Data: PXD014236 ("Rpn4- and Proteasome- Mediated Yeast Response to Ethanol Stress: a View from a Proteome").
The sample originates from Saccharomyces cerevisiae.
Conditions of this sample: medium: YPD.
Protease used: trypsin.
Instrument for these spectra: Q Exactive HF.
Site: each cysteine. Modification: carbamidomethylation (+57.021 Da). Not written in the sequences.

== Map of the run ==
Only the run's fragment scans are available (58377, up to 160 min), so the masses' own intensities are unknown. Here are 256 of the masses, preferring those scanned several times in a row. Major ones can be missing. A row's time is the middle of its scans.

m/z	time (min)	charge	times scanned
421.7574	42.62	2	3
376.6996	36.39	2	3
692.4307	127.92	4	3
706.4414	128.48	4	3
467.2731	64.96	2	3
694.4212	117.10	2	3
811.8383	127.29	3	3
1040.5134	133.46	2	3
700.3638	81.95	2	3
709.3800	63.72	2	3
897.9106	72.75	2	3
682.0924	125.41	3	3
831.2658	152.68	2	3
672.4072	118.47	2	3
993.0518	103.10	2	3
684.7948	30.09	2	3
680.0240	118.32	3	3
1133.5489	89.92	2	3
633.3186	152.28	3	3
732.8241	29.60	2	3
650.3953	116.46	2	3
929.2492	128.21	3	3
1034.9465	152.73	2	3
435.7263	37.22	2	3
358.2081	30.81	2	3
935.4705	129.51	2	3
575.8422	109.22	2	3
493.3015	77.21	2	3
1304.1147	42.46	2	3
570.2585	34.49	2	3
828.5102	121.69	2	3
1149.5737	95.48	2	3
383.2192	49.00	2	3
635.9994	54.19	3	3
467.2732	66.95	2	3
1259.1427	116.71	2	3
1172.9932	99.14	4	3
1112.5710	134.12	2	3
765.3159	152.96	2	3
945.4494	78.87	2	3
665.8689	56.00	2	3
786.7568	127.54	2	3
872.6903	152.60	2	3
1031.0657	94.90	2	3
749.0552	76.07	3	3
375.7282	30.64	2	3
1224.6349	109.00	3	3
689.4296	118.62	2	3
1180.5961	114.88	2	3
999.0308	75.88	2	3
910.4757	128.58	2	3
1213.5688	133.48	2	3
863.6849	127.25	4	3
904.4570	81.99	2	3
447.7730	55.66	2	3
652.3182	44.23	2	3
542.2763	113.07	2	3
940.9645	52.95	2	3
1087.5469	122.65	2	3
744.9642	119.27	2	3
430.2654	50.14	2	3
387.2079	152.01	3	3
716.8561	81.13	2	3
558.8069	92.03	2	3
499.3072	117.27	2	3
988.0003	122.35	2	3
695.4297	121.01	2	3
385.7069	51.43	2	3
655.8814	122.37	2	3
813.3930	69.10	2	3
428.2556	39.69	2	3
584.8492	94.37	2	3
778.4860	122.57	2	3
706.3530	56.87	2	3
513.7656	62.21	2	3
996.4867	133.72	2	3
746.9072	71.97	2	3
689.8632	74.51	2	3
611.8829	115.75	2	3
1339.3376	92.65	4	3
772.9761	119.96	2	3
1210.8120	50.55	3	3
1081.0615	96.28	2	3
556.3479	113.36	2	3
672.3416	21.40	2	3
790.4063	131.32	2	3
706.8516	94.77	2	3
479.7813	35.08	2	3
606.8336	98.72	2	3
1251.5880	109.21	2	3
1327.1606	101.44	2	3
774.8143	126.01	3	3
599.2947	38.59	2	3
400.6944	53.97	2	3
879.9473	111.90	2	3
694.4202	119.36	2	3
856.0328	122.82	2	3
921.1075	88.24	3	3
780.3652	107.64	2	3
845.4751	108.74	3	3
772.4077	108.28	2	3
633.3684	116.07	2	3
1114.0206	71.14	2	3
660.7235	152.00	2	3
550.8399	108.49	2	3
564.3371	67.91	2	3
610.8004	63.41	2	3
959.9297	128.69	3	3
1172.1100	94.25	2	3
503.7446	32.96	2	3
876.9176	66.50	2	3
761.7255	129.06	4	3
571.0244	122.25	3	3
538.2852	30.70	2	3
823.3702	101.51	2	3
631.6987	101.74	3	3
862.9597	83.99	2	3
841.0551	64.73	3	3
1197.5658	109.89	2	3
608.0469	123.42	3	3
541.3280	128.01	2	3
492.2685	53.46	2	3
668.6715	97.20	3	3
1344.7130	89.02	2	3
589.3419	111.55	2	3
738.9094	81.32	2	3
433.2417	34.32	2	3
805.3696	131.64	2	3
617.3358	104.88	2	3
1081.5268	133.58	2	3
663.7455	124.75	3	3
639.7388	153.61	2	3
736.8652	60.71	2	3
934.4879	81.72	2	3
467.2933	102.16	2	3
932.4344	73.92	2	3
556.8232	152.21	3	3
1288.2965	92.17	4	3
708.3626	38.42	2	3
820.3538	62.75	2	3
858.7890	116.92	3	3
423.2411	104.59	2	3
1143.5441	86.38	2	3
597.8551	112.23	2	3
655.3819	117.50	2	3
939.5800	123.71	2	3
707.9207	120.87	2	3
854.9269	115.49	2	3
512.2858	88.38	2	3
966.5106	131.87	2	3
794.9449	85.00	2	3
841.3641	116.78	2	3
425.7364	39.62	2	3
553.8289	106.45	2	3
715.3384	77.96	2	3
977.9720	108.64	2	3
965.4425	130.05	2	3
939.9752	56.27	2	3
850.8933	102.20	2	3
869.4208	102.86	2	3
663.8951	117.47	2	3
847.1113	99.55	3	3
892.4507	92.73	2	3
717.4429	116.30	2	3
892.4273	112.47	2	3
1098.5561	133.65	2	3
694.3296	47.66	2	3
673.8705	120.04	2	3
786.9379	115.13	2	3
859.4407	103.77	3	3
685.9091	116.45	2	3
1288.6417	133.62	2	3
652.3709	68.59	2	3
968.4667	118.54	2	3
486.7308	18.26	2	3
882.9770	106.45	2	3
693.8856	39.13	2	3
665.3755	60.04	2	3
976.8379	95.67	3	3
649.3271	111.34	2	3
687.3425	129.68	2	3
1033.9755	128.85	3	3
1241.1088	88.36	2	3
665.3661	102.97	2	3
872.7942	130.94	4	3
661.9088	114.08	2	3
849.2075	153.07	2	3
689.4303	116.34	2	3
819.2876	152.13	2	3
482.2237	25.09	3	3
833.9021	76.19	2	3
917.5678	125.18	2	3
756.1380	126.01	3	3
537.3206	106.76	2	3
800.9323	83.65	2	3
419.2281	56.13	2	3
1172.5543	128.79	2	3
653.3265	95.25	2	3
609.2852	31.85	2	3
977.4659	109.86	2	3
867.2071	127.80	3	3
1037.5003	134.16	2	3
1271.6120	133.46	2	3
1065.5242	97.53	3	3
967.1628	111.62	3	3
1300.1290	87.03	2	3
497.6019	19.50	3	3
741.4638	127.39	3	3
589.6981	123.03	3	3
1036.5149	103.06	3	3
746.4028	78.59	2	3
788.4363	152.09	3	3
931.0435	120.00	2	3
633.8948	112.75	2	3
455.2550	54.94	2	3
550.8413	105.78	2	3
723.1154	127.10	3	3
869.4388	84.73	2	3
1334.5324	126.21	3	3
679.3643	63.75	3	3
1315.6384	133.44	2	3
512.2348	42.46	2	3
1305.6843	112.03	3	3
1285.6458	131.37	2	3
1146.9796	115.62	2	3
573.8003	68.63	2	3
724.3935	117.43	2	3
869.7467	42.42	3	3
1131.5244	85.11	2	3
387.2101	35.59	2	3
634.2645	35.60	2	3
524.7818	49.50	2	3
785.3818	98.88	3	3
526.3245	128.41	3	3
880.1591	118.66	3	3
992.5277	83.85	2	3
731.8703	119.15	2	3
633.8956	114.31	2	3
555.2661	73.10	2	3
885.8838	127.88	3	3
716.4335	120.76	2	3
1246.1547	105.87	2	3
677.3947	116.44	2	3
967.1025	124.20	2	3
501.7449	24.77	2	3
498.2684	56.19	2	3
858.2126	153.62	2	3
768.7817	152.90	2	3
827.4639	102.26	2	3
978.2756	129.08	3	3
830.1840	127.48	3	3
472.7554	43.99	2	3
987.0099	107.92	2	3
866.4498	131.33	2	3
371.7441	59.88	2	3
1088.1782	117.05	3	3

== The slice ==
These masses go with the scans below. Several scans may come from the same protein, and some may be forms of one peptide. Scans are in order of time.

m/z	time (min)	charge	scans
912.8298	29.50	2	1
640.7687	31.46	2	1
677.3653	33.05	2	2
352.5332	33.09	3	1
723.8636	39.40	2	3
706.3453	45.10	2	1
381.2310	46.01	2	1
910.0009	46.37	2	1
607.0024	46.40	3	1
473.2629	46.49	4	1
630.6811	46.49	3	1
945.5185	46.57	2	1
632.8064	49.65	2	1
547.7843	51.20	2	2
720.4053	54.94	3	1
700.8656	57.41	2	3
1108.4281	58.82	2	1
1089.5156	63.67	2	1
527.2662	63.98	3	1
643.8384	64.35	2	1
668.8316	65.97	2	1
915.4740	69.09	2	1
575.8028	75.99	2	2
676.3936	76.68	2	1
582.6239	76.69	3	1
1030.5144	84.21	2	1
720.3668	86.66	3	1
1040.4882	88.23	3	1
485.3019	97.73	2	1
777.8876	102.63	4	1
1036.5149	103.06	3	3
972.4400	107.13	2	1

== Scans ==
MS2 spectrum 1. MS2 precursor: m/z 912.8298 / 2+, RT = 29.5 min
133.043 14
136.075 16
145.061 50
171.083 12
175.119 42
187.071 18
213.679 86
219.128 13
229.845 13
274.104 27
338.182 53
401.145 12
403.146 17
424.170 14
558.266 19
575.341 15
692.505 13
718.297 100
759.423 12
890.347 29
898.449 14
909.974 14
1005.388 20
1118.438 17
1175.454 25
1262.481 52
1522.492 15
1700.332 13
Best match: SGEECSGNNGDCGYYR
Chance of being right: 0.99
From: Probable circularly permuted 1,3-beta-glucanase TOS1 (TOS1, P38288)
Fragment ions:
| m/z | ion |
|---|---|
| 175.119 | y1 |
| 338.182 | y2 |
| 558.266 | y4 |
| 718.297 | y5 |
| 890.347 | y7 |
| 1118.438 | y9 |
| 1175.454 | y10 |
| 1262.481 | y11 |
| 145.061 | b2 |
| 274.104 | b3 |
| 403.146 | b4 |
| 187.071 | int(GE) |
| 401.145 | int(NNGD) |
| 133.043 | immonium C(cam) |
| 136.075 | immonium Y |

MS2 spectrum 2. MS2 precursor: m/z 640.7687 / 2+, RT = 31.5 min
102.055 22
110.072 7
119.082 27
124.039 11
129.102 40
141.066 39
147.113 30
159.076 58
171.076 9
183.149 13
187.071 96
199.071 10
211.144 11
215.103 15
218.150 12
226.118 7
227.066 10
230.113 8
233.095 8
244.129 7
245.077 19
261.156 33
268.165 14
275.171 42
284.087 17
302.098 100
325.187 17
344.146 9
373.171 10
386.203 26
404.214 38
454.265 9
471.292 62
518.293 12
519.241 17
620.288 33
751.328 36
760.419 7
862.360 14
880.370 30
Best match: GEDVEMTDEGAK
Chance of being right: 0.99
From: Cell division control protein 48 (CDC48, P25694)
Fragment ions:
| m/z | ion |
|---|---|
| 147.113 | y1 |
| 218.150 | y2 |
| 275.171 | y3 |
| 404.214 | y4 |
| 519.241 | y5 |
| 620.288 | y6 |
| 751.328 | y7 |
| 880.370 | y8 |
| 187.071 | b2 |
| 302.098 | b3 |
| 129.102 | y1-H2O |
| 386.203 | y4-H2O |
| 862.360 | y8-H2O |
| 284.087 | b3-H2O |
| 159.076 | a2 |
| 215.103 | int(DV) |
| 227.066 | int(ED-H2O) |
| 233.095 | int(MT) |
| 245.077 | int(ED) |
| 344.146 | int(EDV) |
| 102.055 | immonium E |

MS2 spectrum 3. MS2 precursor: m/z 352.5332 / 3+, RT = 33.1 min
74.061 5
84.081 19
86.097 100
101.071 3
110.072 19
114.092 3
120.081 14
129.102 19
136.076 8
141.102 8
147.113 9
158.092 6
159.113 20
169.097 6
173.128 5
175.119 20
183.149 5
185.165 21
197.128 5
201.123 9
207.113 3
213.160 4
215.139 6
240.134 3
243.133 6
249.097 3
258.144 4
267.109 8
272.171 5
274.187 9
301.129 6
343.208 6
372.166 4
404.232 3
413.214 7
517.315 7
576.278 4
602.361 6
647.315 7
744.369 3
Best match: VIVPAYHEK
Chance of being right: 0.85
From: Dolichol-phosphate mannosyltransferase (DPM1, P14020)
Fragment ions:
| m/z | ion |
|---|---|
| 147.113 | y1 |
| 74.061 | y1++ |
| 413.214 | y3 |
| 207.113 | y3++ |
| 576.278 | y4 |
| 647.315 | y5 |
| 744.369 | y6 |
| 213.160 | b2 |
| 129.102 | y1-H2O |
| 258.144 | y2-H2O |
| 185.165 | a2 |
| 141.102 | int(PA-CO) |
| 169.097 | int(PA) |
| 197.128 | int(VP) |
| 249.097 | int(HE-H2O) |
| 267.109 | int(HE) |
| 301.129 | int(YH) |
| 372.166 | int(AYH) |
| 84.081 | immonium K-NH3 |
| 86.097 | immonium L/I |
| 110.072 | immonium H |
| 136.076 | immonium Y |

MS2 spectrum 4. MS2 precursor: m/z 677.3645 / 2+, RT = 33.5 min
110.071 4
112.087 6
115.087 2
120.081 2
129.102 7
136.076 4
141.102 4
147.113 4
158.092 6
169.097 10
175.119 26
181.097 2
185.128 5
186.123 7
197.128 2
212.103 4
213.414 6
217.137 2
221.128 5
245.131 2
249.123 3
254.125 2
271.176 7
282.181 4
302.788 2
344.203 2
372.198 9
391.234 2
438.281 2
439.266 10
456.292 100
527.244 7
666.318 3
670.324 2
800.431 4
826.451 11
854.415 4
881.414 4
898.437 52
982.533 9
Best match: TNRPNSIDPALR
Chance of being right: 0.85
From: Cell division control protein 48 (CDC48, P25694)
Fragment ions:
| m/z | ion |
|---|---|
| 175.119 | y1 |
| 456.292 | y4 |
| 982.533 | y9 |
| 372.198 | b3 |
| 670.324 | b6 |
| 898.437 | b8 |
| 158.092 | y1-NH3 |
| 271.176 | y2-NH3 |
| 438.281 | y4-H2O |
| 439.266 | y4-NH3 |
| 881.414 | b8-NH3 |
| 344.203 | a3 |
| 141.102 | int(PA-CO) |
| 169.097 | int(PA) |
| 185.128 | int(AL) |
| 212.103 | int(PN) |
| 282.181 | int(PAL) |
| 527.244 | int(PNSID) |
| 112.087 | immonium R-NH3 |

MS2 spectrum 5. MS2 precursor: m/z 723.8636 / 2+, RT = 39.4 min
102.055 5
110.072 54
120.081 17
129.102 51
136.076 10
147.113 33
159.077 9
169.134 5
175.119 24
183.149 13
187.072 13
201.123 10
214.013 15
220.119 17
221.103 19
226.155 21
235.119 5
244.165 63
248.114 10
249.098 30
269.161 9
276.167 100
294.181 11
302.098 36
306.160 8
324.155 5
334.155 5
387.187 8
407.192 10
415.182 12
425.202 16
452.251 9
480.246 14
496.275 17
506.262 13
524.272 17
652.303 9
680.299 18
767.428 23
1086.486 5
Best match: DADLQHPPETVPK
Chance of being right: 0.99
From: Dolichol-phosphate mannosyltransferase (DPM1, P14020)
Fragment ions:
| m/z | ion |
|---|---|
| 147.113 | y1 |
| 244.165 | y2 |
| 767.428 | y7 |
| 187.072 | b2 |
| 302.098 | b3 |
| 415.182 | b4 |
| 680.299 | b6 |
| 129.102 | y1-H2O |
| 226.155 | y2-H2O |
| 1086.486 | b10-H2O |
| 159.077 | a2 |
| 387.187 | a4 |
| 652.303 | a6 |
| 324.155 | int(PPE) |
| 425.202 | int(PPET) |
| 524.272 | int(PPETV) |
| 102.055 | immonium E |
| 110.072 | immonium H |

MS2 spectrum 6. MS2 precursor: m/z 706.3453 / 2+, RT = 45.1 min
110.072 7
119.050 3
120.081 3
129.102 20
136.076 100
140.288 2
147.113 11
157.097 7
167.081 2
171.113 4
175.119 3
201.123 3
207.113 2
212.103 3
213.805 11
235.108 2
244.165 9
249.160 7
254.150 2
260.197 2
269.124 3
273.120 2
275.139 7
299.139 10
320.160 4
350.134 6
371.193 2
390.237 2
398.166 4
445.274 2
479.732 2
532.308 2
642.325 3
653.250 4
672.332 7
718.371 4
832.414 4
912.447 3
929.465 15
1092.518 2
Best match: GVYYPNGESNALK
Chance of being right: 0.99
From: Probable circularly permuted 1,3-beta-glucanase TOS1 (TOS1, P38288)
Fragment ions:
| m/z | ion |
|---|---|
| 147.113 | y1 |
| 260.197 | y2 |
| 445.274 | y4 |
| 532.308 | y5 |
| 718.371 | y7 |
| 832.414 | y8 |
| 929.465 | y9 |
| 1092.518 | y10 |
| 157.097 | b2 |
| 320.160 | b3 |
| 912.447 | y9-NH3 |
| 129.102 | a2 |
| 212.103 | int(PN) |
| 269.124 | int(PNG) |
| 273.120 | int(SNA) |
| 398.166 | int(PNGE) |
| 136.076 | immonium Y |

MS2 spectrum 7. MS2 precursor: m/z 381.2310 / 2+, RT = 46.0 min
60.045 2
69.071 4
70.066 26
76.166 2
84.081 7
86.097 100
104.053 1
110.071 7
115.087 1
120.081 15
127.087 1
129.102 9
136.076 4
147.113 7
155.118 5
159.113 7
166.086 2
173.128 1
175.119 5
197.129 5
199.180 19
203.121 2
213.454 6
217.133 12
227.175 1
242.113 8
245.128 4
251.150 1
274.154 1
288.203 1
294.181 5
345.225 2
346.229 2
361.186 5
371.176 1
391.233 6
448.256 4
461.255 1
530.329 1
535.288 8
Best match: LISGPFK
Chance of being right: 0.75
From: Large ribosomal subunit protein eL6A (RPL6A, Q02326), if the peptide is right
Fragment ions:
| m/z | ion |
|---|---|
| 147.113 | y1 |
| 294.181 | y2 |
| 391.233 | y3 |
| 448.256 | y4 |
| 535.288 | y5 |
| 227.175 | b2 |
| 129.102 | y1-H2O |
| 199.180 | a2 |
| 217.133 | int(PF-CO) |
| 242.113 | int(SGP) |
| 245.128 | int(PF) |
| 60.045 | immonium S |
| 70.066 | immonium P |
| 84.081 | immonium K-NH3 |
| 86.097 | immonium L/I |
| 120.081 | immonium F |

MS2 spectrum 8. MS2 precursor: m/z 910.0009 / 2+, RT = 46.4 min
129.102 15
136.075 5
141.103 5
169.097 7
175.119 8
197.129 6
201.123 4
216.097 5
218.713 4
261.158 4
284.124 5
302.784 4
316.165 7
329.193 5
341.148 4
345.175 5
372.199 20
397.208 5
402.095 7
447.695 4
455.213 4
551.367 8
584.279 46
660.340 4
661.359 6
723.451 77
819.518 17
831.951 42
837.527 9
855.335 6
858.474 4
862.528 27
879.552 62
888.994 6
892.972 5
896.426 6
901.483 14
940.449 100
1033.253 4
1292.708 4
Best match: TNRPDQIDPAILRPGR
Chance of being right: 0.85
From: Cell division control protein 48 (CDC48, P25694)
Fragment ions:
| m/z | ion |
|---|---|
| 175.119 | y1 |
| 329.193 | y3 |
| 879.552 | y8 |
| 216.097 | b2 |
| 372.199 | b3 |
| 584.279 | b5 |
| 940.449 | b8 |
| 862.528 | y8-NH3 |
| 901.483 | parent-NH3++ |
| 141.103 | int(PA-CO) |
| 169.097 | int(PA) |
| 284.124 | int(DPA) |
| 341.148 | int(PDQ) |
| 397.208 | int(IDPA) |
| 551.367 | int(PAILR) |

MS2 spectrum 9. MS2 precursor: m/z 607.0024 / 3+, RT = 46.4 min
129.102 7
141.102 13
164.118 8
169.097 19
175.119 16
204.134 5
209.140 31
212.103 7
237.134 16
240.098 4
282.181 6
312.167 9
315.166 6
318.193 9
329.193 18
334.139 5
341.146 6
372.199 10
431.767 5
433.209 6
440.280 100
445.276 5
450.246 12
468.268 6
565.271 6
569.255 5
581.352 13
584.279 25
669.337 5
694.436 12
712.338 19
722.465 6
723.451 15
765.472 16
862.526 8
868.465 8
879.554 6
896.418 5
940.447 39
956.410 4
The same neutral mass as scan 8, in a different charge state and at about the same time. Shared peaks include that scan's b3, b5, b8, y1, y3 and y8.
Best match: TNRPDQIDPAILRPGR
Chance of being right: 0.90
From: Cell division control protein 48 (CDC48, P25694)
Fragment ions:
| m/z | ion |
|---|---|
| 175.119 | y1 |
| 329.193 | y3 |
| 879.554 | y8 |
| 440.280 | y8++ |
| 372.199 | b3 |
| 584.279 | b5 |
| 712.338 | b6 |
| 940.447 | b8 |
| 312.167 | y3-NH3 |
| 468.268 | y4-NH3 |
| 581.352 | y5-NH3 |
| 694.436 | y6-NH3 |
| 765.472 | y7-NH3 |
| 862.526 | y8-NH3 |
| 431.767 | y8-NH3++ |
| 141.102 | int(PA-CO) |
| 169.097 | int(PA) |
| 282.181 | int(PAI) |
| 341.146 | int(PDQ) |
| 569.255 | int(PDQID) |

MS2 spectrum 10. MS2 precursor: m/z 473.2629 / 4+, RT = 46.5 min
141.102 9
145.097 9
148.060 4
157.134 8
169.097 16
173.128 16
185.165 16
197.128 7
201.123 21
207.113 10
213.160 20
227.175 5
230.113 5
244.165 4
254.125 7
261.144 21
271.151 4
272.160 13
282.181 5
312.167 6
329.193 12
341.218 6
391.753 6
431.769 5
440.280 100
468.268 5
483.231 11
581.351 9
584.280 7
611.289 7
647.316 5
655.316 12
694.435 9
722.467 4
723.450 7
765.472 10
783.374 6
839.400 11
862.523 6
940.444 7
Against scan 9, this peptide measures about 71.04 Da heavier. The peaks in common include that scan's y3 and y8++. Moved by the same mass: that scan's b5 to 655.316 (b6 here), b6 to 783.374 (b7 here).
Best match: ATNRPDQIDPAILRPGR
Chance of being right: 0.90
From: Cell division control protein 48 (CDC48, P25694)
Fragment ions:
| m/z | ion |
|---|---|
| 329.193 | y3 |
| 391.753 | y7++ |
| 440.280 | y8++ |
| 655.316 | b6 |
| 783.374 | b7 |
| 312.167 | y3-NH3 |
| 468.268 | y4-NH3 |
| 581.351 | y5-NH3 |
| 694.435 | y6-NH3 |
| 765.472 | y7-NH3 |
| 862.523 | y8-NH3 |
| 431.769 | y8-NH3++ |
| 145.097 | a2 |
| 141.102 | int(PA-CO) |
| 169.097 | int(PA) |
| 227.175 | int(IL) |
| 271.151 | int(NR) |
| 282.181 | int(PAI) |
| 483.231 | int(NRPD) |

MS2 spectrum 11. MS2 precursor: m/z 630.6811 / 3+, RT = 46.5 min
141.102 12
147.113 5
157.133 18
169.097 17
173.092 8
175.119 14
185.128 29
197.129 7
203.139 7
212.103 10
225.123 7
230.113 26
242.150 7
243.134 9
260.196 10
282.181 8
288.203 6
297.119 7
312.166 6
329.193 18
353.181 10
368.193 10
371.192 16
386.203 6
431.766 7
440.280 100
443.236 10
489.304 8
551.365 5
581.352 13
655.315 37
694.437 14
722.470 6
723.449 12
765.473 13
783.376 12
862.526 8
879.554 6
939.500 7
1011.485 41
The same neutral mass as scan 10, at another charge and at about the same time. The peaks in common include scan 10's b6, b7, y3 and y8++.
Best match: ATNRPDQIDPAILRPGR
Chance of being right: 0.90
From: Cell division control protein 48 (CDC48, P25694)
Fragment ions:
| m/z | ion |
|---|---|
| 175.119 | y1 |
| 329.193 | y3 |
| 879.554 | y8 |
| 440.280 | y8++ |
| 173.092 | b2 |
| 443.236 | b4 |
| 655.315 | b6 |
| 783.376 | b7 |
| 1011.485 | b9 |
| 312.166 | y3-NH3 |
| 581.352 | y5-NH3 |
| 694.437 | y6-NH3 |
| 765.473 | y7-NH3 |
| 862.526 | y8-NH3 |
| 431.766 | y8-NH3++ |
| 141.102 | int(PA-CO) |
| 157.133 | int(AI-CO) |
| 169.097 | int(PA) |
| 185.128 | int(AI) |
| 242.150 | int(QI) |
| 282.181 | int(PAI) |
| 551.365 | int(PAILR) |

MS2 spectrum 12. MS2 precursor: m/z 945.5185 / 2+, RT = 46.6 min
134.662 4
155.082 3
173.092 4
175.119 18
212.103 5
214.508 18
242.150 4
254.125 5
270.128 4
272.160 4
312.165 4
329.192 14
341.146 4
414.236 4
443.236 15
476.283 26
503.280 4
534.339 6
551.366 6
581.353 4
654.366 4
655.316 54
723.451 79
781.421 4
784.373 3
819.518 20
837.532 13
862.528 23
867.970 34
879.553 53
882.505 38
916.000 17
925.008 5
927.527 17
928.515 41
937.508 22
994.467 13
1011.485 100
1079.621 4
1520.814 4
The same neutral mass as scan 11, at another charge and at about the same time. Recurring here: scan 11's b2, b4, b6, b9, y1, y3 and y8.
Best match: ATNRPDQIDPAILRPGR
Chance of being right: 0.90
From: Cell division control protein 48 (CDC48, P25694)
Fragment ions:
| m/z | ion |
|---|---|
| 175.119 | y1 |
| 329.192 | y3 |
| 879.553 | y8 |
| 173.092 | b2 |
| 443.236 | b4 |
| 655.316 | b6 |
| 1011.485 | b9 |
| 781.421 | b14++ |
| 312.165 | y3-NH3 |
| 581.353 | y5-NH3 |
| 862.528 | y8-NH3 |
| 155.082 | b2-H2O |
| 242.150 | int(QI) |
| 341.146 | int(PDQ) |
| 551.366 | int(PAILR) |

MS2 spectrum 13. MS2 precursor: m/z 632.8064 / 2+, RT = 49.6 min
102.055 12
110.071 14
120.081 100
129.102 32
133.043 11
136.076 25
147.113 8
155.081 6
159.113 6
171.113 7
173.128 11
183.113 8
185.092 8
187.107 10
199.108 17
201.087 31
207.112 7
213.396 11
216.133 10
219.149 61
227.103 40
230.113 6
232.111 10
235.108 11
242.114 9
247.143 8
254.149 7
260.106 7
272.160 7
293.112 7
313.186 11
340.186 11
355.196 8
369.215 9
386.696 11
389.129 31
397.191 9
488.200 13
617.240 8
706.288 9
Best match: unidentified

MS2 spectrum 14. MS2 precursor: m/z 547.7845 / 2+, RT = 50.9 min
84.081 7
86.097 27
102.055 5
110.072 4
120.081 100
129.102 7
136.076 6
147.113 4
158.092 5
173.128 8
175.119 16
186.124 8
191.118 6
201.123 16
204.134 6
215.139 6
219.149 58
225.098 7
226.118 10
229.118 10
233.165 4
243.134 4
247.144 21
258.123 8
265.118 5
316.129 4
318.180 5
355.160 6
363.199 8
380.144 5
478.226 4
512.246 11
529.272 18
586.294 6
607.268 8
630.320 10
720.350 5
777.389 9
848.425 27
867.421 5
Best match: unidentified

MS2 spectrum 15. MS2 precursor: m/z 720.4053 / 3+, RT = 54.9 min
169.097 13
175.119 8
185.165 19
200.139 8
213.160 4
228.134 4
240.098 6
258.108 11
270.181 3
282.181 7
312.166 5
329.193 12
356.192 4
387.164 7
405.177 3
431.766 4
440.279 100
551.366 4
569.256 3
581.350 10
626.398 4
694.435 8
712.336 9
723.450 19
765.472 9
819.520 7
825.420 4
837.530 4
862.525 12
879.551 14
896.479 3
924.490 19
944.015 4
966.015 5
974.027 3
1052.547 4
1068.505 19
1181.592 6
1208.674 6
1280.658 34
Relative to scan 10, this peptide measures about 269.17 Da heavier. Recurring here: scan 10's y3 and y8++. Shifted by that mass: that scan's b6 to 924.490 (b9 here), b7 to 1052.547 (b10 here).
Best match: VIGATNRPDQIDPAILRPGR
Chance of being right: 0.90
From: Cell division control protein 48 (CDC48, P25694)
Fragment ions:
| m/z | ion |
|---|---|
| 175.119 | y1 |
| 329.193 | y3 |
| 879.551 | y8 |
| 440.279 | y8++ |
| 974.027 | y18++ |
| 213.160 | b2 |
| 270.181 | b3 |
| 924.490 | b9 |
| 1052.547 | b10 |
| 1280.658 | b12 |
| 312.166 | y3-NH3 |
| 581.350 | y5-NH3 |
| 694.435 | y6-NH3 |
| 765.472 | y7-NH3 |
| 862.525 | y8-NH3 |
| 431.766 | y8-NH3++ |
| 185.165 | a2 |
| 169.097 | int(PA) |
| 282.181 | int(PAI) |
| 551.366 | int(PAILR) |
| 569.256 | int(PDQID) |

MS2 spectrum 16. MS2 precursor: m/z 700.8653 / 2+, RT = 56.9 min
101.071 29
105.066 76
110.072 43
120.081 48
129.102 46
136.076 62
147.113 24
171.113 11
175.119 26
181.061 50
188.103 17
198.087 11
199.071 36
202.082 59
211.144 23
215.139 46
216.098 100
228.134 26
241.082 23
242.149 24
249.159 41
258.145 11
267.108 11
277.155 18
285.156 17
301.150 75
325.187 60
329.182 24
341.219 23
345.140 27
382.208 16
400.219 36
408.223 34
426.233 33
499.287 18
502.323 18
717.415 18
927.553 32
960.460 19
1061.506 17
Best match: SQEEPLNTIIEK
Chance of being right: 0.99
From: Ribonuclease Z (TRZ1, P36159)
Fragment ions:
| m/z | ion |
|---|---|
| 147.113 | y1 |
| 502.323 | y4 |
| 717.415 | y6 |
| 927.553 | y8 |
| 216.098 | b2 |
| 345.140 | b3 |
| 129.102 | y1-H2O |
| 258.145 | y2-H2O |
| 198.087 | b2-H2O |
| 199.071 | b2-NH3 |
| 188.103 | a2 |
| 325.187 | int(PLN) |
| 329.182 | int(LNT) |
| 426.233 | int(PLNT) |
| 101.071 | immonium Q |

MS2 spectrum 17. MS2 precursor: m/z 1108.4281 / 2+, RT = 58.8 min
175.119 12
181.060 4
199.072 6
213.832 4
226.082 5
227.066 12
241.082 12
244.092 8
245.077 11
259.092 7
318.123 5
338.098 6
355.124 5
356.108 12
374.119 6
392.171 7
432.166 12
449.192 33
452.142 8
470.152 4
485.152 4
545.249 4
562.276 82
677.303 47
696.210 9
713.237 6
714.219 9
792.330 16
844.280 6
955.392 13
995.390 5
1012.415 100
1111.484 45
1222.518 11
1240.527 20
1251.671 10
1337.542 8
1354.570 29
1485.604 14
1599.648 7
Best match: EDEENNMNEVGYDDIGGCR
Chance of being right: 0.99
From: Cell division control protein 48 (CDC48, P25694)
Fragment ions:
| m/z | ion |
|---|---|
| 175.119 | y1 |
| 392.171 | y3 |
| 449.192 | y4 |
| 562.276 | y5 |
| 677.303 | y6 |
| 792.330 | y7 |
| 955.392 | y8 |
| 1012.415 | y9 |
| 1111.484 | y10 |
| 1240.527 | y11 |
| 1354.570 | y12 |
| 1485.604 | y13 |
| 1599.648 | y14 |
| 245.077 | b2 |
| 374.119 | b3 |
| 318.123 | y2-NH3 |
| 432.166 | y4-NH3 |
| 545.249 | y5-NH3 |
| 995.390 | y9-NH3 |
| 1222.518 | y11-H2O |
| 1337.542 | y12-NH3 |
| 227.066 | b2-H2O |
| 356.108 | b3-H2O |
| 485.152 | b4-H2O |
| 713.237 | b6-H2O |
| 714.219 | b6-NH3 |
| 844.280 | b7-H2O |
| 226.082 | int(EN-H2O) |
| 241.082 | int(EE-H2O) |
| 244.092 | int(EN) |
| 259.092 | int(EE) |

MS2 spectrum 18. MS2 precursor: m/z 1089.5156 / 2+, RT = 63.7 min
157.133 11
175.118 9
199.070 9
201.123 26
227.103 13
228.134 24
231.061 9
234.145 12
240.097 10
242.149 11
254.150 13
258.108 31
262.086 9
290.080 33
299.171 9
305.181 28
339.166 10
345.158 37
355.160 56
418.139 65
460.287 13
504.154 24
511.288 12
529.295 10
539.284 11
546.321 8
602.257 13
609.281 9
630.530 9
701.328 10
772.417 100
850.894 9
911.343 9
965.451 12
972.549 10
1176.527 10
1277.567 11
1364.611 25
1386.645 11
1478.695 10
Best match: ALCEQVLSTSSDDPEQIASK
Chance of being right: 0.99
From: RQC trigger complex subunit RQT4 (RQT4, P36119)
Fragment ions:
| m/z | ion |
|---|---|
| 234.145 | y2 |
| 305.181 | y3 |
| 546.321 | y5 |
| 772.417 | y7 |
| 1176.527 | y11 |
| 1277.567 | y12 |
| 1364.611 | y13 |
| 345.158 | b3 |
| 602.257 | b5 |
| 701.328 | b6 |
| 529.295 | y5-NH3 |
| 157.133 | a2 |
| 355.160 | int(PEQ) |
| 418.139 | int(CEQ) |
| 539.284 | int(PEQIA) |

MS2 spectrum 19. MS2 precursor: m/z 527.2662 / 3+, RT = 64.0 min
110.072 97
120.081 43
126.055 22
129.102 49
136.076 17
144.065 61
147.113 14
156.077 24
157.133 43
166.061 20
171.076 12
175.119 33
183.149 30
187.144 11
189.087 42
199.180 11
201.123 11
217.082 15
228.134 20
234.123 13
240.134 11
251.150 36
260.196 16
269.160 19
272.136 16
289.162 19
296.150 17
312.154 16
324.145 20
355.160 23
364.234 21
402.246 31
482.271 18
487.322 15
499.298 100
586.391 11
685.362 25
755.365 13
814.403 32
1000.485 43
Best match: DTIIHWEGEPINR
Chance of being right: 0.99
From: Cell division control protein 48 (CDC48, P25694)
Fragment ions:
| m/z | ion |
|---|---|
| 175.119 | y1 |
| 289.162 | y2 |
| 402.246 | y3 |
| 499.298 | y4 |
| 685.362 | y6 |
| 814.403 | y7 |
| 1000.485 | y8 |
| 217.082 | b2 |
| 272.136 | y2-NH3 |
| 482.271 | y4-NH3 |
| 312.154 | b3-H2O |
| 189.087 | a2 |
| 228.134 | int(IN) |
| 251.150 | int(IH) |
| 296.150 | int(HW-CO) |
| 324.145 | int(HW) |
| 364.234 | int(IIH) |
| 110.072 | immonium H |

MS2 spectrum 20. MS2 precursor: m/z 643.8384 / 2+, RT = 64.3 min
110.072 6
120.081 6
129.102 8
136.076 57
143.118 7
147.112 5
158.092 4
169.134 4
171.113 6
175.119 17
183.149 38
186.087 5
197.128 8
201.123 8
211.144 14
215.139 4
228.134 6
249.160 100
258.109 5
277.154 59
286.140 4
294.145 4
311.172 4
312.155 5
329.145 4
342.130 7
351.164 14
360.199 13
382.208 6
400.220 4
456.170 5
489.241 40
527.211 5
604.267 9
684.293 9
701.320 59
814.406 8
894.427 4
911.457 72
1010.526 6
Best match: IYVPLPDENAR
Chance of being right: 0.99
From: Cell division control protein 48 (CDC48, P25694)
Fragment ions:
| m/z | ion |
|---|---|
| 175.119 | y1 |
| 360.199 | y3 |
| 489.241 | y4 |
| 604.267 | y5 |
| 701.320 | y6 |
| 351.164 | y6++ |
| 814.406 | y7 |
| 911.457 | y8 |
| 1010.526 | y9 |
| 277.154 | b2 |
| 158.092 | y1-NH3 |
| 684.293 | y6-NH3 |
| 894.427 | y8-NH3 |
| 249.160 | a2 |
| 169.134 | int(VP-CO) |
| 183.149 | int(PL-CO) |
| 186.087 | int(NA) |
| 197.128 | int(VP) |
| 211.144 | int(PL) |
| 342.130 | int(PDE) |
| 456.170 | int(PDEN) |
| 527.211 | int(PDENA) |
| 136.076 | immonium Y |

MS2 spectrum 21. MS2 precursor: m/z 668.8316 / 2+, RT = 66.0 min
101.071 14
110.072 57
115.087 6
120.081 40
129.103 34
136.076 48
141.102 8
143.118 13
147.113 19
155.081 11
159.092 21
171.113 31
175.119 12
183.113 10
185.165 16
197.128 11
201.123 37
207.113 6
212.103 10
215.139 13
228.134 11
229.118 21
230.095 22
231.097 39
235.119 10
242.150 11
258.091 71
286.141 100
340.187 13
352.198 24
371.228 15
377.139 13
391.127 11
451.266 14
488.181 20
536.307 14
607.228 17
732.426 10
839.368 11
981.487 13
Best match: LGDLVTIHPCPD
Chance of being right: 0.99
From: Cell division control protein 48 (CDC48, P25694)
Fragment ions:
| m/z | ion |
|---|---|
| 231.097 | y2 |
| 391.127 | y3 |
| 488.181 | y4 |
| 839.368 | y7 |
| 171.113 | b2 |
| 286.141 | b3 |
| 607.228 | y5-H2O |
| 143.118 | a2 |
| 352.198 | int(TIH) |
| 451.266 | int(VTIH) |
| 110.072 | immonium H |

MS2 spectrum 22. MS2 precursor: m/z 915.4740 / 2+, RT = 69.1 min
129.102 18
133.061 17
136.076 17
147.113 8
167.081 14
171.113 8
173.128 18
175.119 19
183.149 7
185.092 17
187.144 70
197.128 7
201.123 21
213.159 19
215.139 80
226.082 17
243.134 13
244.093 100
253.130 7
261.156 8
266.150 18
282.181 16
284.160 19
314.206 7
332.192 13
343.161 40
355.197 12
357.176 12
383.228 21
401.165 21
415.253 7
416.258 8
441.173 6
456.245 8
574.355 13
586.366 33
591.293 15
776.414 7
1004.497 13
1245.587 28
Best match: TLVSLAPDNNTLCVANK
Chance of being right: 0.90
From: DNA polymerase alpha-binding protein (CTF4, Q01454)
Fragment ions:
| m/z | ion |
|---|---|
| 147.113 | y1 |
| 261.156 | y2 |
| 332.192 | y3 |
| 591.293 | y5 |
| 1245.587 | y11 |
| 215.139 | b2 |
| 314.206 | b3 |
| 129.102 | y1-H2O |
| 197.128 | b2-H2O |
| 383.228 | b4-H2O |
| 187.144 | a2 |
| 282.181 | int(LAP) |
| 441.173 | int(PDNN) |

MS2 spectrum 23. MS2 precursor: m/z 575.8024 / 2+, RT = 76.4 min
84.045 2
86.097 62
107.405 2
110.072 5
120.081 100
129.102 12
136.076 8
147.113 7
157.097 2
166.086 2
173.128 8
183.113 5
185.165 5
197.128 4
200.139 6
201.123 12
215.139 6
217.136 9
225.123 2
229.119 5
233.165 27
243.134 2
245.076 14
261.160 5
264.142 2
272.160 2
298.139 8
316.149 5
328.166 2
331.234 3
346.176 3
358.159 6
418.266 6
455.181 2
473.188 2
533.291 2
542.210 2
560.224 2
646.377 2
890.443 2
Best match: FLDELDSIAK
Chance of being right: 0.90
From: Cell division control protein 48 (CDC48, P25694)
Fragment ions:
| m/z | ion |
|---|---|
| 147.113 | y1 |
| 331.234 | y3 |
| 418.266 | y4 |
| 533.291 | y5 |
| 646.377 | y6 |
| 890.443 | y8 |
| 261.160 | b2 |
| 129.102 | y1-H2O |
| 200.139 | y2-H2O |
| 201.123 | y2-NH3 |
| 233.165 | a2 |
| 215.139 | int(EL-CO) |
| 225.123 | int(EL-H2O) |
| 229.119 | int(LD) |
| 243.134 | int(EL) |
| 245.076 | int(DE) |
| 272.160 | int(SIA) |
| 298.139 | int(LDS-H2O) |
| 316.149 | int(LDS) |
| 358.159 | int(LDE) |
| 473.188 | int(DELD) |
| 84.045 | immonium E-H2O |
| 86.097 | immonium L/I |
| 120.081 | immonium F |

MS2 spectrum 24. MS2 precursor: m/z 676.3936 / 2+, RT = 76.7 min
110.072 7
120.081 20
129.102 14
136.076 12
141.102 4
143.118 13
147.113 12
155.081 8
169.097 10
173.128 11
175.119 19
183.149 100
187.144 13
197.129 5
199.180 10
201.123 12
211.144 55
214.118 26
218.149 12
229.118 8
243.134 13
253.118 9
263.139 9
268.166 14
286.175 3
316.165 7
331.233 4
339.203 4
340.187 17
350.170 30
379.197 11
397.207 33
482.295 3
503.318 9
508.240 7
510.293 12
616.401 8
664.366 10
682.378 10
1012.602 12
Best match: PLEPGLELTAIAK
Chance of being right: 0.95
From: Cell division control protein 48 (CDC48, P25694)
Fragment ions:
| m/z | ion |
|---|---|
| 147.113 | y1 |
| 218.149 | y2 |
| 331.233 | y3 |
| 503.318 | y5 |
| 616.401 | y6 |
| 1012.602 | y10 |
| 211.144 | b2 |
| 340.187 | b3 |
| 129.102 | y1-H2O |
| 201.123 | y2-NH3 |
| 183.149 | a2 |
| 155.081 | int(PG) |
| 243.134 | int(LE) |
| 268.166 | int(PGL) |
| 286.175 | int(LTA) |
| 397.207 | int(LEPG) |
| 510.293 | int(PGLEL) |

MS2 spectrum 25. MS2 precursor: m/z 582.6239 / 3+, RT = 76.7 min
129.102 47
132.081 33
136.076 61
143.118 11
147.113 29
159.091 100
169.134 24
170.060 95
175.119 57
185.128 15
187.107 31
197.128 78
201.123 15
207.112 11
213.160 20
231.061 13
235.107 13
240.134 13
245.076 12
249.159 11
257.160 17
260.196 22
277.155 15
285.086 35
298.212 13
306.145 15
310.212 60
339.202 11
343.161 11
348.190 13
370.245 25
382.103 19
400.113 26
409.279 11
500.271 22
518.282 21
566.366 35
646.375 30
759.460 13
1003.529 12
Best match: WDDVGGLDEIKEELK
Chance of being right: 0.90
From: Cell division control protein 48 (CDC48, P25694)
Fragment ions:
| m/z | ion |
|---|---|
| 147.113 | y1 |
| 260.196 | y2 |
| 518.282 | y4 |
| 646.375 | y5 |
| 759.460 | y6 |
| 1003.529 | y8 |
| 129.102 | y1-H2O |
| 500.271 | y4-H2O |
| 343.161 | int(GGLD) |
| 159.091 | immonium W |

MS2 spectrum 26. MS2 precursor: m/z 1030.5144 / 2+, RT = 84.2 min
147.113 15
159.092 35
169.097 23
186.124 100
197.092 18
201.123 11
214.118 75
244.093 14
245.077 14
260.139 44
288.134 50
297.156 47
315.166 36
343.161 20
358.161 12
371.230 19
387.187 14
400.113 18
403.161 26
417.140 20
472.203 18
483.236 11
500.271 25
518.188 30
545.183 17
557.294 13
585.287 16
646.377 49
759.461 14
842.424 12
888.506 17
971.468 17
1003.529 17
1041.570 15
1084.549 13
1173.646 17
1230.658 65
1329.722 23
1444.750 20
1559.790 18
Compared with scan 25, the neutral mass is about 314.16 Da heavier. Shared peaks include that scan's y1, y5, y6 and y8.
Best match: NVTWDDVGGLDEIKEELK
Chance of being right: 0.99
From: Cell division control protein 48 (CDC48, P25694)
Fragment ions:
| m/z | ion |
|---|---|
| 147.113 | y1 |
| 646.377 | y5 |
| 759.461 | y6 |
| 888.506 | y7 |
| 1003.529 | y8 |
| 1173.646 | y10 |
| 1230.658 | y11 |
| 1329.722 | y12 |
| 1444.750 | y13 |
| 1559.790 | y14 |
| 214.118 | b2 |
| 315.166 | b3 |
| 371.230 | y3-H2O |
| 500.271 | y4-H2O |
| 197.092 | b2-NH3 |
| 297.156 | b3-H2O |
| 483.236 | b4-H2O |
| 186.124 | a2 |
| 201.123 | int(VT) |
| 245.077 | int(DE) |
| 260.139 | int(TW-CO) |
| 288.134 | int(TW) |
| 343.161 | int(GGLD) |
| 358.161 | int(LDE) |
| 387.187 | int(KEE) |
| 403.161 | int(TWD) |
| 417.140 | int(WDD) |
| 518.188 | int(TWDD) |
| 159.092 | immonium W |

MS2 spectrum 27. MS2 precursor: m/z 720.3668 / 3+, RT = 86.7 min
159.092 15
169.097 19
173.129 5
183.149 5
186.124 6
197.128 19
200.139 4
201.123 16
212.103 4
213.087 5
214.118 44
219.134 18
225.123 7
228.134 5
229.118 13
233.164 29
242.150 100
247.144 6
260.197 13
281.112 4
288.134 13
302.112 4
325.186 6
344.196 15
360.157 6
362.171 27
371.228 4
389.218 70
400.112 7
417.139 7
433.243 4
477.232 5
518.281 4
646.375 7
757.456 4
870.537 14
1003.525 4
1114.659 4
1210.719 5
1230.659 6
Against scan 26, the neutral mass is about 99.06 Da heavier. Shared peaks include scan 26's y5, y8 and y11.
Best match: VNVTWDDVGGLDEIKEELK
Chance of being right: 0.90
From: Cell division control protein 48 (CDC48, P25694)
Fragment ions:
| m/z | ion |
|---|---|
| 260.197 | y2 |
| 518.281 | y4 |
| 646.375 | y5 |
| 1003.525 | y8 |
| 1230.659 | y11 |
| 214.118 | b2 |
| 371.228 | y3-H2O |
| 186.124 | a2 |
| 159.092 | immonium W |

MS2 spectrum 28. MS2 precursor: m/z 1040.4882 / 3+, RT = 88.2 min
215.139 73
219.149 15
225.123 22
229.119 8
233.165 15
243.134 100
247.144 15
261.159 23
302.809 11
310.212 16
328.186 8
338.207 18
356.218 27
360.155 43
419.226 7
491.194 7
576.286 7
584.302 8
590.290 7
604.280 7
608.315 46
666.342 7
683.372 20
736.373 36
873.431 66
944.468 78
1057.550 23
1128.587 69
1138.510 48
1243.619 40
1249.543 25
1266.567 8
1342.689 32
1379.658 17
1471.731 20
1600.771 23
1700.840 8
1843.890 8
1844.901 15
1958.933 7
Best match: ELIFVDDNSQDGSVEEVDALAHQGYNVR
Chance of being right: 0.99
From: Dolichol-phosphate mannosyltransferase (DPM1, P14020)
Fragment ions:
| m/z | ion |
|---|---|
| 608.315 | y5 |
| 736.373 | y6 |
| 873.431 | y7 |
| 944.468 | y8 |
| 1057.550 | y9 |
| 1128.587 | y10 |
| 1243.619 | y11 |
| 1342.689 | y12 |
| 1471.731 | y13 |
| 1600.771 | y14 |
| 1843.890 | y17 |
| 1958.933 | y18 |
| 243.134 | b2 |
| 356.218 | b3 |
| 225.123 | b2-H2O |
| 338.207 | b3-H2O |
| 215.139 | a2 |
| 219.149 | int(FV-CO) |
| 229.119 | int(VE) |
| 233.165 | int(IF-CO) |
| 247.144 | int(FV) |
| 261.159 | int(IF) |
| 1844.901 | y17 isotope |

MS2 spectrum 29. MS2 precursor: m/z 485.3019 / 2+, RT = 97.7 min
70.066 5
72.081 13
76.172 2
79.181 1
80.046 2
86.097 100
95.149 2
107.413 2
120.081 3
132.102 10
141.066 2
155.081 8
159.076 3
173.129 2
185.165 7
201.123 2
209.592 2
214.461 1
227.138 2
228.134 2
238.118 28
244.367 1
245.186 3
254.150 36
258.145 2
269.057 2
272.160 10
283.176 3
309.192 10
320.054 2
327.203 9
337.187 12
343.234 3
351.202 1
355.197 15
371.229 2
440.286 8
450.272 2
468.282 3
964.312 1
Best match: ASLVPGTVLI
Chance of being right: 0.99
From: Large ribosomal subunit protein eL6A (RPL6A, Q02326) (or a close relative)
Fragment ions:
| m/z | ion |
|---|---|
| 132.102 | y1 |
| 245.186 | y2 |
| 159.076 | b2 |
| 272.160 | b3 |
| 371.229 | b4 |
| 468.282 | b5 |
| 141.066 | b2-H2O |
| 254.150 | b3-H2O |
| 450.272 | b5-H2O |
| 343.234 | a4 |
| 440.286 | a5 |
| 155.081 | int(PG) |
| 173.129 | int(SL-CO) |
| 201.123 | int(SL) |
| 258.145 | int(GTV) |
| 355.197 | int(VPGT) |
| 70.066 | immonium P |
| 72.081 | immonium V |
| 86.097 | immonium L/I |

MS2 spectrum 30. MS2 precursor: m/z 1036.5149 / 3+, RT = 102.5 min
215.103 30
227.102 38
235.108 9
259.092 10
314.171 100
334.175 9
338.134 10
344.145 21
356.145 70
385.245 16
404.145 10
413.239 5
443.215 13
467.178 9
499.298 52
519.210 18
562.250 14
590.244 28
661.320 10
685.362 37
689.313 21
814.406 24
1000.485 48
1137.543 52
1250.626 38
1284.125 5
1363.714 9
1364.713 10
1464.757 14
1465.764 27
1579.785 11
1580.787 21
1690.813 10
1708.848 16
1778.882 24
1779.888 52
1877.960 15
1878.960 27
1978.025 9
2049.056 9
Relative to scan 19, this peptide measures about 1527.75 Da heavier. Shared peaks include that scan's y4, y6, y7 and y8.
Best match: VVDVEPEEYAVVAQDTIIHWEGEPINR
Chance of being right: 0.98
From: Cell division control protein 48 (CDC48, P25694)
Fragment ions:
| m/z | ion |
|---|---|
| 499.298 | y4 |
| 685.362 | y6 |
| 814.406 | y7 |
| 1000.485 | y8 |
| 1137.543 | y9 |
| 1250.626 | y10 |
| 1363.714 | y11 |
| 1464.757 | y12 |
| 1579.785 | y13 |
| 1778.882 | y15 |
| 1877.960 | y16 |
| 314.171 | b3 |
| 413.239 | b4 |
| 1690.813 | y14-NH3 |
| 385.245 | a4 |
| 215.103 | int(VD) |
| 227.102 | int(EP) |
| 235.108 | int(YA) |
| 259.092 | int(EE) |
| 334.175 | int(YAV) |
| 338.134 | int(EPE-H2O) |
| 344.145 | int(DVE) |
| 356.145 | int(EPE) |
| 443.215 | int(VDVE) |
| 519.210 | int(PEEY) |
| 590.244 | int(PEEYA) |
| 689.313 | int(PEEYAV) |
| 1364.713 | y11 isotope |
| 1878.960 | y16 isotope |

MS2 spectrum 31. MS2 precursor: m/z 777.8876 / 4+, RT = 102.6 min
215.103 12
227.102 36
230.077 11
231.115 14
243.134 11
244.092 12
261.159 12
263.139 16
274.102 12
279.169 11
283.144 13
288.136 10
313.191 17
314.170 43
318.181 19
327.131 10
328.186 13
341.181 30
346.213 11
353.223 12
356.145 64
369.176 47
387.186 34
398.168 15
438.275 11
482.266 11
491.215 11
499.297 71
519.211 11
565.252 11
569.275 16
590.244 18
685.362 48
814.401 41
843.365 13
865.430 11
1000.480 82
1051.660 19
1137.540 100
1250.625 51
Best match: VVDVEPEEYAVVAQDTIIHWEGEPINR with an M+1 precursor
Chance of being right: 0.90
From: Cell division control protein 48 (CDC48, P25694)
Fragment ions:
| m/z | ion |
|---|---|
| 499.297 | y4 |
| 685.362 | y6 |
| 814.401 | y7 |
| 1000.480 | y8 |
| 1137.540 | y9 |
| 569.275 | y9++ |
| 1250.625 | y10 |
| 314.170 | b3 |
| 482.266 | y4-NH3 |
| 215.103 | int(VD) |
| 227.102 | int(EP) |
| 244.092 | int(QD) |
| 356.145 | int(EPE) |
| 519.211 | int(PEEY) |
| 590.244 | int(PEEYA) |

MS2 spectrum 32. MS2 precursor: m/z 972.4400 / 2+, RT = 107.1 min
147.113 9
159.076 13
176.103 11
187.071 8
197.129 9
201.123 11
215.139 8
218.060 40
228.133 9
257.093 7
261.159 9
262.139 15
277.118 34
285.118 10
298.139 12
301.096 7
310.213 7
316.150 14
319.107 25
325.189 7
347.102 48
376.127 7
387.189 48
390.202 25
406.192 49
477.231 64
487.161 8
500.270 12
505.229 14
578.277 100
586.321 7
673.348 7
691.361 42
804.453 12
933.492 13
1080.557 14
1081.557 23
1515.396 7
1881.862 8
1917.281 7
Best match: TGCGEMDLFEILTAGSDK
Chance of being right: 0.99
From: Probable circularly permuted 1,3-beta-glucanase TOS1 (TOS1, P38288)
Fragment ions:
| m/z | ion |
|---|---|
| 147.113 | y1 |
| 262.139 | y2 |
| 406.192 | y4 |
| 477.231 | y5 |
| 578.277 | y6 |
| 691.361 | y7 |
| 804.453 | y8 |
| 933.492 | y9 |
| 1080.557 | y10 |
| 159.076 | b2 |
| 319.107 | b3 |
| 376.127 | b4 |
| 673.348 | y7-H2O |
| 301.096 | b3-H2O |
| 487.161 | b5-H2O |
| 187.071 | int(GE) |
| 197.129 | int(LT-H2O) |
| 215.139 | int(LT) |
| 218.060 | int(GC) |
| 261.159 | int(LF) |
| 277.118 | int(FE) |
| 347.102 | int(CGE) |
| 390.202 | int(LFE) |
| 505.229 | int(DLFE) |

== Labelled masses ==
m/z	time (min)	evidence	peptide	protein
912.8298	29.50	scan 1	SGEECSGNNGDCGYYR	TOS1
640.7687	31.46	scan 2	GEDVEMTDEGAK	CDC48
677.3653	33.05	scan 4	TNRPNSIDPALR	CDC48
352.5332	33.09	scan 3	VIVPAYHEK	DPM1
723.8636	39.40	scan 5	DADLQHPPETVPK	DPM1
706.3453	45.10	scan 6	GVYYPNGESNALK	TOS1
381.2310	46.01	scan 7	LISGPFK (uncertain)	RPL6A, if the peptide is right
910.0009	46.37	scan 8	TNRPDQIDPAILRPGR	CDC48
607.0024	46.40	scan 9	TNRPDQIDPAILRPGR	CDC48
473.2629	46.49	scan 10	ATNRPDQIDPAILRPGR	CDC48
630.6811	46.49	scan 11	ATNRPDQIDPAILRPGR	CDC48
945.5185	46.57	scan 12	ATNRPDQIDPAILRPGR	CDC48
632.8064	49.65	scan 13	unknown	-
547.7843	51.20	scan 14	unknown	-
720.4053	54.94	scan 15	VIGATNRPDQIDPAILRPGR	CDC48
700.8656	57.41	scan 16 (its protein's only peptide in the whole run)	SQEEPLNTIIEK	TRZ1 (rests on one peptide)
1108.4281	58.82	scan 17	EDEENNMNEVGYDDIGGCR	CDC48
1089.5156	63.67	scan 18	ALCEQVLSTSSDDPEQIASK	RQT4
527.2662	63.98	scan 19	DTIIHWEGEPINR	CDC48
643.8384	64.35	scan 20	IYVPLPDENAR	CDC48
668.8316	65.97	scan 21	LGDLVTIHPCPD	CDC48
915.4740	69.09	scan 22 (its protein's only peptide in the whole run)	TLVSLAPDNNTLCVANK	CTF4 (rests on one peptide)
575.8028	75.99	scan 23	FLDELDSIAK	CDC48
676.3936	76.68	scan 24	PLEPGLELTAIAK	CDC48
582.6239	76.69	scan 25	WDDVGGLDEIKEELK	CDC48
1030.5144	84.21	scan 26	NVTWDDVGGLDEIKEELK	CDC48
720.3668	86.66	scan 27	VNVTWDDVGGLDEIKEELK	CDC48
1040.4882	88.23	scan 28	ELIFVDDNSQDGSVEEVDALAHQGYNVR	DPM1
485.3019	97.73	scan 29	ASLVPGTVLI	RPL6A (or a close relative)
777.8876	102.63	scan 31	VVDVEPEEYAVVAQDTIIHWEGEPINR with an M+1 precursor	CDC48
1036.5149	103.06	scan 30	VVDVEPEEYAVVAQDTIIHWEGEPINR	CDC48
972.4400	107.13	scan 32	TGCGEMDLFEILTAGSDK	TOS1

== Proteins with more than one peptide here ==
- Scans 1, 6 and 32: 3 peptides of Probable circularly permuted 1,3-beta-glucanase TOS1 (TOS1, P38288). These scans cover residues 96-108, 292-307 and 368-385 of its 455 residues.
- Scans 2, 4, 8, 9, 10, 11, 12, 15, 17, 19, 20, 21, 23, 24, 25, 26, 27, 30 and 31: 15 peptides of Cell division control protein 48 (CDC48, P25694). These scans cover residues 106-117, 175-220, 357-368, 482-500, 585-594, 629-648, 653-663, 675-687 and 729-740 of its 835 residues.
- Scans 3, 5 and 28: 3 peptides of Dolichol-phosphate mannosyltransferase (DPM1, P14020). These scans cover residues 7-15, 38-65 and 95-107 of its 267 residues.